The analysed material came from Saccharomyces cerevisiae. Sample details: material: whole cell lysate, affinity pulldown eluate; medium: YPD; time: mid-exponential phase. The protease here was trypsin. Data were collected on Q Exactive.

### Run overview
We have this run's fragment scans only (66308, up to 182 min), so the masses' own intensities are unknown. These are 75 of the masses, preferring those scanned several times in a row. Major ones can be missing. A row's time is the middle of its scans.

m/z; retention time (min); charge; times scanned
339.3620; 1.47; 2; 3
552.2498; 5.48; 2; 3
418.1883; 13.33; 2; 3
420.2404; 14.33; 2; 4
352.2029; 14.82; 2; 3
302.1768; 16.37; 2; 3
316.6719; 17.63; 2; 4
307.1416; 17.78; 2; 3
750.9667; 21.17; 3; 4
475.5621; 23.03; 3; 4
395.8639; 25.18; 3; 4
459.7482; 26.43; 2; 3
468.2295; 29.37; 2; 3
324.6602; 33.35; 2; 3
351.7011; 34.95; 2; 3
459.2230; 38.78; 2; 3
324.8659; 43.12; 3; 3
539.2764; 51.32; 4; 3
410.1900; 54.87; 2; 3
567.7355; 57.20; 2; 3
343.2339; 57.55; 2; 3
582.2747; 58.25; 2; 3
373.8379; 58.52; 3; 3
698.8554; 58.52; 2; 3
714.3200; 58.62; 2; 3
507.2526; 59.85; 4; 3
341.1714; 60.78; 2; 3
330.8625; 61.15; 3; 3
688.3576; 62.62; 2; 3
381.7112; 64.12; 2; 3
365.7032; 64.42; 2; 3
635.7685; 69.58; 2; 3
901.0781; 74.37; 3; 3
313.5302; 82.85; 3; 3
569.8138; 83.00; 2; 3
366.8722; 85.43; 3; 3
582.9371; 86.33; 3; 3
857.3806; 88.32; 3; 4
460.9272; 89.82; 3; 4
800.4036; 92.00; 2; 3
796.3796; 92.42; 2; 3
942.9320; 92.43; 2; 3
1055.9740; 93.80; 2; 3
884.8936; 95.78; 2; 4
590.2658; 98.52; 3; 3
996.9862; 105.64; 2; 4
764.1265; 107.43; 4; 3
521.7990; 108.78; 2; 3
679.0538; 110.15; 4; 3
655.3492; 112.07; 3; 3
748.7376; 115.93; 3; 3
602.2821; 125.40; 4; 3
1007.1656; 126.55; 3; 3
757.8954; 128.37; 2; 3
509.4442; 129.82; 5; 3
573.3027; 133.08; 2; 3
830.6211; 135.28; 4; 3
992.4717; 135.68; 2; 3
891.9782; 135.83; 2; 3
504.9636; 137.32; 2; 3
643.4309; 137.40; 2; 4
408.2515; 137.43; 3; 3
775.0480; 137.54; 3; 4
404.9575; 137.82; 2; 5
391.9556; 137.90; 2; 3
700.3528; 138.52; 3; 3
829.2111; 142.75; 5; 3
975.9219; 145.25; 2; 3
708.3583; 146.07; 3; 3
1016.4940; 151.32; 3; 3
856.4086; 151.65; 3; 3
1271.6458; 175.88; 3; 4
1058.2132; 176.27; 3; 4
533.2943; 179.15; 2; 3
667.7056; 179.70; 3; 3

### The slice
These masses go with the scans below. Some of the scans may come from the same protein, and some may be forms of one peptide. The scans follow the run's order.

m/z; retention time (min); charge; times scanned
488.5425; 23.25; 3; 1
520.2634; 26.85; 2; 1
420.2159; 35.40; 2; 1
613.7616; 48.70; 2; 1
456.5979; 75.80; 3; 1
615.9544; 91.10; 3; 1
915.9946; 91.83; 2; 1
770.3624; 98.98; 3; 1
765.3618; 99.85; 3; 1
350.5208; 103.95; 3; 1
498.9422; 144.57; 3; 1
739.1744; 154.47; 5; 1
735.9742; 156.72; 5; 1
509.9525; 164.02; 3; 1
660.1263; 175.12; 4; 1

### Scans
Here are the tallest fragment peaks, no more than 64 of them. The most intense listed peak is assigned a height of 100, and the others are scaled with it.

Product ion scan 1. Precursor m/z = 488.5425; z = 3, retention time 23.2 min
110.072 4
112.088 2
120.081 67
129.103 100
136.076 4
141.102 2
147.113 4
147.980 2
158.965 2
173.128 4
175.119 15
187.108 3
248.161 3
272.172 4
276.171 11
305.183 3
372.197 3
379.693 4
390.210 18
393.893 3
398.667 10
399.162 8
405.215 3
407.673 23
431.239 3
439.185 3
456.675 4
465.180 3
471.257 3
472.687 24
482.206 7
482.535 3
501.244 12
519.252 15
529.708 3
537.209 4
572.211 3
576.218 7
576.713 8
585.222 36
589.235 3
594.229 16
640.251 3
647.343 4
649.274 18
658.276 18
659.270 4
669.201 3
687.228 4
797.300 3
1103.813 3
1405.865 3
ID: no confident match

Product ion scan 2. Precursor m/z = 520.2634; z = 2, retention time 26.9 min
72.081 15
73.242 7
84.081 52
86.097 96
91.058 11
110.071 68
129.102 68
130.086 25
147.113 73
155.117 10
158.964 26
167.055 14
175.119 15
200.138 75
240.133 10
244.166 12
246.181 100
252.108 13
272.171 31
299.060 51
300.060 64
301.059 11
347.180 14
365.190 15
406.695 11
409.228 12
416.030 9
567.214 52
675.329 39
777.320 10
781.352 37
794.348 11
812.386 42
ID: NIHNAEDVK
Confidence: good
Protein: Uncharacterized protein YPL245W (YPL245W, Q12179)
Assignments: 72.081 -> V immonium; 84.081 -> K-NH3 immonium; 86.097 -> L/I immonium; 110.071 -> H immonium; 129.102 -> y(1)-H2O; 130.086 -> y(1)-NH3; 147.113 -> y(1); 200.138 -> a(2); 246.181 -> y(2); 252.108 -> HN internal; 347.180 -> b(3)-H2O; 365.190 -> b(3); 406.695 -> y(7)²⁺; 675.329 -> y(6); 777.320 -> b(7)-NH3; 794.348 -> b(7); 812.386 -> y(7)

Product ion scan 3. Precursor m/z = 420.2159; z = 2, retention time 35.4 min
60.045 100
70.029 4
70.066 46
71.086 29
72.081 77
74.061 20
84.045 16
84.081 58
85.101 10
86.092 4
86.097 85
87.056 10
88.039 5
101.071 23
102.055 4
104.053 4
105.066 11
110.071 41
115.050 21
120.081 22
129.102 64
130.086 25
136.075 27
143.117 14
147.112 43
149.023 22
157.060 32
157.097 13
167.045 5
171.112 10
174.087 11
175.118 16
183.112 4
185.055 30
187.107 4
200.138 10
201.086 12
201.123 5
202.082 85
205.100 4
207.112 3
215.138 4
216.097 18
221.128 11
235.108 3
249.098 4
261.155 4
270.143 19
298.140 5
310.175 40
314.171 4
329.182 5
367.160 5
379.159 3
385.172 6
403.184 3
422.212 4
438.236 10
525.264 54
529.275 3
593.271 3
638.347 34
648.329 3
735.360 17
ID: SNLSQYK
Confidence: firm
Protein: Uncharacterized protein YPL245W (YPL245W, Q12179)
Assignments: 60.045 -> a(1); 84.045 -> Q-NH3 immonium; 84.081 -> K-NH3 immonium; 86.097 -> L/I immonium; 87.056 -> N immonium; 101.071 -> Q immonium; 129.102 -> y(1)-H2O; 130.086 -> y(1)-NH3; 136.075 -> Y immonium; 147.112 -> y(1); 174.087 -> a(2); 183.112 -> LS-H2O internal; 185.055 -> b(2)-NH3; 201.123 -> LS internal; 202.082 -> b(2); 216.097 -> SQ internal; 298.140 -> b(3)-NH3; 310.175 -> y(2); 329.182 -> LSQ internal; 379.159 -> SQY internal; 385.172 -> b(4)-NH3; 438.236 -> y(3); 525.264 -> y(4); 638.347 -> y(5); 735.360 -> y(6)-NH3

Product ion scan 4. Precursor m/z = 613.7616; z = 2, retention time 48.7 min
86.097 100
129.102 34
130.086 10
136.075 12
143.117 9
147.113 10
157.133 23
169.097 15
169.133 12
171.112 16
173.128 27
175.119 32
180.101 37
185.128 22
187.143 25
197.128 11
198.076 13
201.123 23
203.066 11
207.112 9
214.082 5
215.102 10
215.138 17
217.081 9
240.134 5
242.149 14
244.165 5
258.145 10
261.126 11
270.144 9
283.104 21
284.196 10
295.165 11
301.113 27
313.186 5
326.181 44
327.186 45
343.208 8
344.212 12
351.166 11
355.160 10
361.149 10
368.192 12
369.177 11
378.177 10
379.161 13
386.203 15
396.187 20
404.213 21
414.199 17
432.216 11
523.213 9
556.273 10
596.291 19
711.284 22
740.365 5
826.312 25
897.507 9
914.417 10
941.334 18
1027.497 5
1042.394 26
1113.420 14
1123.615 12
ID: IATDDSTAQC[Methylthio]R
Confidence: firm
Protein: Ornithine decarboxylase (SPE1, P08432)
Assignments: 86.097 -> L/I immonium; 157.133 -> a(2); 175.119 -> y(1); 185.128 -> b(2); 523.213 -> y(4); 711.284 -> y(6); 826.312 -> y(7); 941.334 -> y(8); 1042.394 -> y(9); 1113.420 -> y(10)

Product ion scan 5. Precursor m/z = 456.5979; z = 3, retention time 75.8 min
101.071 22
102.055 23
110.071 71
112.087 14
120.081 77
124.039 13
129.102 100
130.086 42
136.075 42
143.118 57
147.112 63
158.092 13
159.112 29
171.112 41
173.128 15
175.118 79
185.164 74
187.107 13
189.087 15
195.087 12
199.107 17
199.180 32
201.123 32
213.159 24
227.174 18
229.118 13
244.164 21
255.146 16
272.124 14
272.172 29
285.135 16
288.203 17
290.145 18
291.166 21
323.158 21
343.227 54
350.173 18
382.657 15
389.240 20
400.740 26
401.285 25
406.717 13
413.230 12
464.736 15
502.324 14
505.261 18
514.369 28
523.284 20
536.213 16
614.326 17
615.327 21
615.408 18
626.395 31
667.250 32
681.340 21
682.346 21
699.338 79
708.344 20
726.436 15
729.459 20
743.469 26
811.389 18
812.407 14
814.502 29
ID: KFHPESQLLLR
Confidence: firm
Protein: Ornithine decarboxylase (SPE1, P08432)
Assignments: 101.071 -> Q immonium; 102.055 -> E immonium; 110.071 -> H immonium; 112.087 -> R-NH3 immonium; 120.081 -> F immonium; 158.092 -> y(1)-NH3; 175.118 -> y(1); 288.203 -> y(2); 401.285 -> y(3); 413.230 -> b(3); 514.369 -> y(4); 708.344 -> b(6)-H2O; 729.459 -> y(6)

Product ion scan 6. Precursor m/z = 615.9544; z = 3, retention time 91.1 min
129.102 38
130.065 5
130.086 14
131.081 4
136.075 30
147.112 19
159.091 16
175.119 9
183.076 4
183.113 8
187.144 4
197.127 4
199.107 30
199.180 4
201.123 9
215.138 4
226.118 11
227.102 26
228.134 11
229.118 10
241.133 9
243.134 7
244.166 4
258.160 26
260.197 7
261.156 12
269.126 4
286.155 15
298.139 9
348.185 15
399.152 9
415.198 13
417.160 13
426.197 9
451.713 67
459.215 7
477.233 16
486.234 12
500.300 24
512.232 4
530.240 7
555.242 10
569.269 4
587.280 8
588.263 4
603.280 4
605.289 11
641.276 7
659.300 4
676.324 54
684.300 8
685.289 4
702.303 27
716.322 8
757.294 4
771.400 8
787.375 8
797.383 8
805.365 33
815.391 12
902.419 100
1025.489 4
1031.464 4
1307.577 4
ID: WVEATDLEPEAQESNK
Confidence: firm
Protein: CTP synthase 1 (URA7, P28274)
Assignments: 129.102 -> y(1)-H2O; 130.086 -> y(1)-NH3; 131.081 -> y(2)²⁺; 147.112 -> y(1); 159.091 -> W immonium; 199.107 -> EP-CO internal; 201.123 -> VE-CO internal; 215.138 -> LE-CO internal; 227.102 -> EP internal; 229.118 -> VE internal; 243.134 -> LE internal; 258.160 -> a(2); 261.156 -> y(2); 286.155 -> b(2); 298.139 -> PEA internal; 348.185 -> y(3); 415.198 -> b(3); 417.160 -> EATD internal; 426.197 -> PEAQ internal; 451.713 -> y(8)²⁺; 459.215 -> y(4)-H2O; 477.233 -> y(4); 486.234 -> b(4); 555.242 -> PEAQE internal; 569.269 -> b(5)-H2O; 587.280 -> b(5); 588.263 -> y(5)-NH3; 605.289 -> y(5); 659.300 -> y(6)-NH3; 676.324 -> y(6); 684.300 -> b(6)-H2O; 702.303 -> b(6); 716.322 -> y(13)²⁺; 797.383 -> b(7)-H2O; 805.365 -> y(7); 815.391 -> b(7); 902.419 -> y(8); 1031.464 -> y(9)

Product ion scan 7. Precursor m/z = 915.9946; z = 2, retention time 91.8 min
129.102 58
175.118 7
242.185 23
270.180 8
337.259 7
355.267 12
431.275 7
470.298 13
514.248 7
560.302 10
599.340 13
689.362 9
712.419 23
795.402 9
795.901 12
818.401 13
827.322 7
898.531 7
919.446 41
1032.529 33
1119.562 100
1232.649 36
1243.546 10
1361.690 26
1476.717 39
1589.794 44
ID: LKLDEISLTEEEKQR
Confidence: firm
Protein: CTP synthase 1 (URA7, P28274)
Assignments: 175.118 -> y(1); 242.185 -> b(2); 337.259 -> b(3)-H2O; 355.267 -> b(3); 431.275 -> y(3); 470.298 -> b(4); 599.340 -> b(5); 689.362 -> y(5); 712.419 -> b(6); 795.402 -> y(13)²⁺; 795.901 -> y(13)²⁺ isotope; 818.401 -> y(6); 919.446 -> y(7); 1032.529 -> y(8); 1119.562 -> y(9); 1232.649 -> y(10); 1361.690 -> y(11); 1476.717 -> y(12); 1589.794 -> y(13)

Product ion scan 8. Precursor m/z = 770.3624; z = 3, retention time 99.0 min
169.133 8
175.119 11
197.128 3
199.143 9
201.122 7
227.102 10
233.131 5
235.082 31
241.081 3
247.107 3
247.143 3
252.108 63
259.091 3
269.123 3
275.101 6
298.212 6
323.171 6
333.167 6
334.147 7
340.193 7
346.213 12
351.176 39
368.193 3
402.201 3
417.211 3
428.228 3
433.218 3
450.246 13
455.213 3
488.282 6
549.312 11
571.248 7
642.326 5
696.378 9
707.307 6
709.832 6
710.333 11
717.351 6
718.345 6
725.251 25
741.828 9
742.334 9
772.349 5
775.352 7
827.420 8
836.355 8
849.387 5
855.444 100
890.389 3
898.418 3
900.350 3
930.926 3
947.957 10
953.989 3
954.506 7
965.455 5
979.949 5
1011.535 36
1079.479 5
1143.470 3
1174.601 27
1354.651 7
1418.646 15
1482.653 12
ID: NHVVVFMPEIDKETM[Oxidation]GGSM[Oxidation]R
Confidence: good
Protein: CTP synthase 1 (URA7, P28274)
Assignments: 175.119 -> y(1); 235.082 -> b(2)-NH3; 252.108 -> b(2); 298.212 -> VVV internal; 333.167 -> b(3)-H2O; 334.147 -> b(3)-NH3; 346.213 -> VVF internal; 351.176 -> b(3); 433.218 -> b(4)-NH3; 450.246 -> b(4); 455.213 -> PEID internal; 549.312 -> b(5); 696.378 -> b(6); 707.307 -> y(7)-CH4SO; 709.832 -> y(13)-CH4SO²⁺; 741.828 -> y(13)²⁺; 742.334 -> y(13)²⁺ isotope; 827.420 -> b(7); 836.355 -> y(8)-CH4SO; 900.350 -> y(8); 947.957 -> y(17)-CH4SO²⁺; 979.949 -> y(17)²⁺; 1079.479 -> y(10)-CH4SO; 1143.470 -> y(10); 1418.646 -> y(13)-CH4SO; 1482.653 -> y(13)

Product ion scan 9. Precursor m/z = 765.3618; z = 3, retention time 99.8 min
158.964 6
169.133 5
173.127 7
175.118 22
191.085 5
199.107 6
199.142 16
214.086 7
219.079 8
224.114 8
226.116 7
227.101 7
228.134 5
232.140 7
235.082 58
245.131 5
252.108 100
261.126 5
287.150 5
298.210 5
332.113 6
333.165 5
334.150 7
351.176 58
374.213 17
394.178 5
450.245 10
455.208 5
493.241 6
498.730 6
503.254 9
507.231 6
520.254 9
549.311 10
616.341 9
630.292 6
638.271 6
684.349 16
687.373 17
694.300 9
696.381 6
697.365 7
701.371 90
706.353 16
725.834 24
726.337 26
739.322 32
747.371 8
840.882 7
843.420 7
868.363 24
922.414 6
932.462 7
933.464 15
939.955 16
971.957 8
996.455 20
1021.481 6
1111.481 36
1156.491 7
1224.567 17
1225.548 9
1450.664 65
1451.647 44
ID: NHVVVFM[Oxidation]PEIDKETMGGSMR at M+1
Confidence: firm
Protein: CTP synthase 1 (URA7, P28274)
Assignments: 175.118 -> y(1); 191.085 -> SM-CO internal; 199.107 -> PE-CO internal; 199.142 -> VV internal; 219.079 -> SM internal; 224.114 -> a(2); 227.101 -> PE internal; 235.082 -> b(2)-NH3; 252.108 -> b(2); 298.210 -> VVV internal; 333.165 -> b(3)-H2O; 334.150 -> b(3)-NH3; 351.176 -> b(3); 394.178 -> VFM[Oxidation] internal; 450.245 -> b(4); 498.730 -> y(9)²⁺; 507.231 -> y(5); 549.311 -> b(5); 638.271 -> y(6); 696.381 -> b(6); 725.834 -> y(13)²⁺; 726.337 -> y(13)²⁺ isotope; 739.322 -> y(7); 843.420 -> b(7); 868.363 -> y(8); 922.414 -> y(16)²⁺; 939.955 -> y(17)-CH4SO²⁺; 971.957 -> y(17)²⁺; 996.455 -> y(9); 1021.481 -> y(18)²⁺; 1111.481 -> y(10); 1224.567 -> y(11); 1450.664 -> y(13)

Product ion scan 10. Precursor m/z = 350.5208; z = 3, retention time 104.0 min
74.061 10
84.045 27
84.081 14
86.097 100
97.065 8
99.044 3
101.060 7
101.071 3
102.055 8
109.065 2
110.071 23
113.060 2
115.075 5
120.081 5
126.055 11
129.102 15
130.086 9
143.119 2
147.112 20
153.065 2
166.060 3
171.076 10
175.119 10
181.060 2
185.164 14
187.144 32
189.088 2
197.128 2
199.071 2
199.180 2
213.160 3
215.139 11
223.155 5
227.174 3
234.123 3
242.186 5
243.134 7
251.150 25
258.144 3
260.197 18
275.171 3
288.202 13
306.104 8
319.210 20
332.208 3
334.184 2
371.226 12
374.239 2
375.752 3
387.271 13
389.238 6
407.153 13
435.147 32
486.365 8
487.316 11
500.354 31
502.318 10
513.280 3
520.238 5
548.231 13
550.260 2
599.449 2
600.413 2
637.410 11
ID: RC[Methylthio]EILELK
Confidence: firm
Protein: CTP synthase 1 (URA7, P28274)
Assignments: 74.061 -> y(1)²⁺; 84.045 -> E-H2O immonium; 84.081 -> K-NH3 immonium; 86.097 -> L/I immonium; 102.055 -> E immonium; 129.102 -> y(1)-H2O; 130.086 -> y(1)-NH3; 147.112 -> y(1); 242.186 -> y(2)-H2O; 260.197 -> y(2); 306.104 -> b(2); 371.226 -> y(3)-H2O; 389.238 -> y(3); 407.153 -> a(3); 435.147 -> b(3); 502.318 -> y(4); 520.238 -> a(4); 548.231 -> b(4)

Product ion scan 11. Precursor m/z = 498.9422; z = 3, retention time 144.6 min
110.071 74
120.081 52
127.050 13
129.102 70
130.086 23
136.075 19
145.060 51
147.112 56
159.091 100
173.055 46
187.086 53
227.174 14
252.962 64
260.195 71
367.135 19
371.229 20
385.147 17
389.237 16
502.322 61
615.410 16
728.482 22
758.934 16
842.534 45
ID: DGETLHNLLLELK
Confidence: firm
Protein: Ornithine decarboxylase (SPE1, P08432)
Assignments: 110.071 -> H immonium; 129.102 -> y(1)-H2O; 130.086 -> y(1)-NH3; 145.060 -> a(2); 147.112 -> y(1); 173.055 -> b(2); 227.174 -> LL internal; 260.195 -> y(2); 371.229 -> y(3)-H2O; 389.237 -> y(3); 502.322 -> y(4); 615.410 -> y(5); 728.482 -> y(6); 842.534 -> y(7)

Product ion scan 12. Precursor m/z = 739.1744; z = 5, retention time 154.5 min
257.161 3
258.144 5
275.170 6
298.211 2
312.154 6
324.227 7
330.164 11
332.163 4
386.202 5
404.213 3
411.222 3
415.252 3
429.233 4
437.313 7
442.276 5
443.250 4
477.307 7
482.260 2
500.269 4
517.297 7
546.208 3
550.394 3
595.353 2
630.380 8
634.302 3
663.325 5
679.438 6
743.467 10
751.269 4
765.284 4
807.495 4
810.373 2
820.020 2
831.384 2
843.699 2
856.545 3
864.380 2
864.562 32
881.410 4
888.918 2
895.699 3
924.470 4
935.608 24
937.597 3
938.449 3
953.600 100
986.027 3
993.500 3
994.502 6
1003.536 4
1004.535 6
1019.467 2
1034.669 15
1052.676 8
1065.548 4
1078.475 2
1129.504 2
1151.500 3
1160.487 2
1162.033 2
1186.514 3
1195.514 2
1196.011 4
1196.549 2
ID: IAM[Oxidation]FC[Methylthio]HVGPEQVVNVHDVNSTYHVPLLLLEQK
Confidence: good
Protein: CTP synthase 1 (URA7, P28274)
Assignments: 257.161 -> y(2)-H2O; 258.144 -> y(2)-NH3; 275.170 -> y(2); 324.227 -> PLL internal; 332.163 -> b(3); 386.202 -> y(3)-H2O; 404.213 -> y(3); 437.313 -> PLLL internal; 477.307 -> y(8)²⁺; 500.269 -> y(4)-NH3; 517.297 -> y(4); 550.394 -> PLLLL internal; 630.380 -> y(5); 679.438 -> PLLLLE internal; 743.467 -> y(6); 765.284 -> b(6); 856.545 -> y(7); 953.600 -> y(8); 1003.536 -> y(17)²⁺; 1019.467 -> b(18)²⁺; 1034.669 -> y(9)-H2O; 1052.676 -> y(9)

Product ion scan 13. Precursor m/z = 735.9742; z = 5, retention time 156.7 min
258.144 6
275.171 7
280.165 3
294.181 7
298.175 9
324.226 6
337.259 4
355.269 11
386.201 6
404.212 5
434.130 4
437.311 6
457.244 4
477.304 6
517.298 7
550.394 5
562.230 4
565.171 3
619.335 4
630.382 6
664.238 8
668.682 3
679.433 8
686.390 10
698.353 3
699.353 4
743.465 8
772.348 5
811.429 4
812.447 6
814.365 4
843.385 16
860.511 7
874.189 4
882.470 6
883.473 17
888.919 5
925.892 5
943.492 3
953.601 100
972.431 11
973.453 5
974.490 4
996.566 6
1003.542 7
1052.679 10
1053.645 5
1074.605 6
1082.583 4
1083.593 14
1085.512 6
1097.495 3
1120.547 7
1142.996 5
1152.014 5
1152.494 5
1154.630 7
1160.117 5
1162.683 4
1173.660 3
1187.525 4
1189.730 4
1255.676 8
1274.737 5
Against scan 12, this peptide measures about 16.00 Da lighter. Shared peaks include that scan's y(3), y(4), y(5), y(6), y(8), y(8)²⁺, y(9) and y(17)²⁺.
ID: IAMFC[Methylthio]HVGPEQVVNVHDVNSTYHVPLLLLEQK
Confidence: good
Protein: CTP synthase 1 (URA7, P28274)
Assignments: 258.144 -> y(2)-NH3; 275.171 -> y(2); 324.226 -> PLL internal; 386.201 -> y(3)-H2O; 404.212 -> y(3); 434.130 -> FC[Methylthio]H internal; 437.311 -> PLLL internal; 477.304 -> y(8)²⁺; 517.298 -> y(4); 550.394 -> PLLLL internal; 565.171 -> MFC[Methylthio]H internal; 630.382 -> y(5); 679.433 -> PLLLLE internal; 743.465 -> y(6); 953.601 -> y(8); 1003.542 -> y(17)²⁺; 1052.679 -> y(9); 1189.730 -> y(10)

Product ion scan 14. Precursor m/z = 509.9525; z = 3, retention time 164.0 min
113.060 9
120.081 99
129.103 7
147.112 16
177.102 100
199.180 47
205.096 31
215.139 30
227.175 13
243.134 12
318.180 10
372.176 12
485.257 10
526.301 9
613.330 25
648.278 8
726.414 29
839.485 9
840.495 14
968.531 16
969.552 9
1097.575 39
ID: GFIIEELLSHIEK
Confidence: firm
Protein: Sister chromatid cohesion protein 2 (SCC2, Q04002)
Assignments: 120.081 -> F immonium; 129.103 -> y(1)-H2O; 147.112 -> y(1); 177.102 -> a(2); 199.180 -> II-CO internal; 205.096 -> b(2); 215.139 -> IE-CO internal; 227.175 -> II internal; 243.134 -> IE internal; 318.180 -> b(3); 372.176 -> IEE internal; 485.257 -> IIEE internal; 526.301 -> y(4); 613.330 -> y(5); 726.414 -> y(6); 968.531 -> y(8); 1097.575 -> y(9)

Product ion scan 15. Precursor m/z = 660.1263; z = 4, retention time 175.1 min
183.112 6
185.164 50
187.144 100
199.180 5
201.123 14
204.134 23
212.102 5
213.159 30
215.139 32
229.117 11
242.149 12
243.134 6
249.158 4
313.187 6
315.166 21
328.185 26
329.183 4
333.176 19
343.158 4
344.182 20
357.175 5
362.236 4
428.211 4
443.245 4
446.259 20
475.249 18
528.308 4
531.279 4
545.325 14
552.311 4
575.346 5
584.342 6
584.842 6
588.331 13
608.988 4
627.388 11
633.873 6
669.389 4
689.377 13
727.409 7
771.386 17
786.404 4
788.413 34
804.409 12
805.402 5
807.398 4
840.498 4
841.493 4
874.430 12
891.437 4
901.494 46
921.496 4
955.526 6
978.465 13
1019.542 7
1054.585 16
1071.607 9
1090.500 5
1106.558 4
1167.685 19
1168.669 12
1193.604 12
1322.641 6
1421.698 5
ID: VLDPSKPFLGLVAASAGILQDVIEGK
Confidence: firm
Protein: CTP synthase 1 (URA7, P28274)
Assignments: 185.164 -> a(2); 201.123 -> LD-CO internal; 204.134 -> y(2); 213.159 -> b(2); 229.117 -> LD internal; 242.149 -> LQ internal; 243.134 -> IE internal; 313.187 -> PSK internal; 315.166 -> y(3)-H2O; 328.185 -> b(3); 329.183 -> VAAS internal; 333.176 -> y(3); 343.158 -> QDV internal; 357.175 -> LQD internal; 428.211 -> DPSK internal; 446.259 -> y(4); 528.308 -> y(5)-NH3; 545.325 -> y(5); 584.342 -> b(11)²⁺; 584.842 -> b(11)²⁺ isotope; 633.873 -> b(12)²⁺; 669.389 -> b(13)²⁺; 771.386 -> y(7)-NH3; 788.413 -> y(7); 901.494 -> y(8); 1054.585 -> b(10); 1071.607 -> y(10); 1167.685 -> b(11)
Probable co-eluting peptide: TITLEVESSDTIDNVKSK [z=3] - 215.139 -> b(2); 362.236 -> y(3); 575.346 -> y(5); 1106.558 -> y(10); 1322.641 -> y(12); 1421.698 -> y(13)

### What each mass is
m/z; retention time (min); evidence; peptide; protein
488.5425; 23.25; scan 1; unknown; -
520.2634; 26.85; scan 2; NIHNAEDVK; YPL245W
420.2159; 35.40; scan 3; SNLSQYK; YPL245W
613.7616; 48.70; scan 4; IATDDSTAQC[Methylthio]R; SPE1
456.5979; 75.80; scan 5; KFHPESQLLLR; SPE1
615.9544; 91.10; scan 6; WVEATDLEPEAQESNK; URA7
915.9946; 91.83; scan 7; LKLDEISLTEEEKQR; URA7
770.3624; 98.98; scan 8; NHVVVFMPEIDKETM[Oxidation]GGSM[Oxidation]R; URA7
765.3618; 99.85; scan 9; NHVVVFM[Oxidation]PEIDKETMGGSMR at M+1; URA7
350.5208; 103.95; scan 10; RC[Methylthio]EILELK; URA7
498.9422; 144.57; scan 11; DGETLHNLLLELK; SPE1
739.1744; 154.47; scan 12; IAM[Oxidation]FC[Methylthio]HVGPEQVVNVHDVNSTYHVPLLLLEQK; URA7
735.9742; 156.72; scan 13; IAMFC[Methylthio]HVGPEQVVNVHDVNSTYHVPLLLLEQK; URA7
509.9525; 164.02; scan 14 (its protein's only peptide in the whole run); GFIIEELLSHIEK; SCC2 (rests on one peptide)
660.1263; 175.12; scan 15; VLDPSKPFLGLVAASAGILQDVIEGK; URA7

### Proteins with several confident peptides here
- Scans 2 and 3: 2 peptides of Uncharacterized protein YPL245W (YPL245W, Q12179). These scans cover residues 57-63 and 408-416 of its 454 residues.
- Scans 4, 5 and 11: 3 peptides of Ornithine decarboxylase (SPE1, P08432). These scans cover residues 34-46 and 191-212 of its 466 residues.
- Scans 6, 7, 8, 9, 10, 12, 13 and 15: 6 peptides of CTP synthase 1 (URA7, P28274). These scans cover residues 228-259, 268-282, 341-356, 437-456, 517-524 and 542-567 of its 579 residues.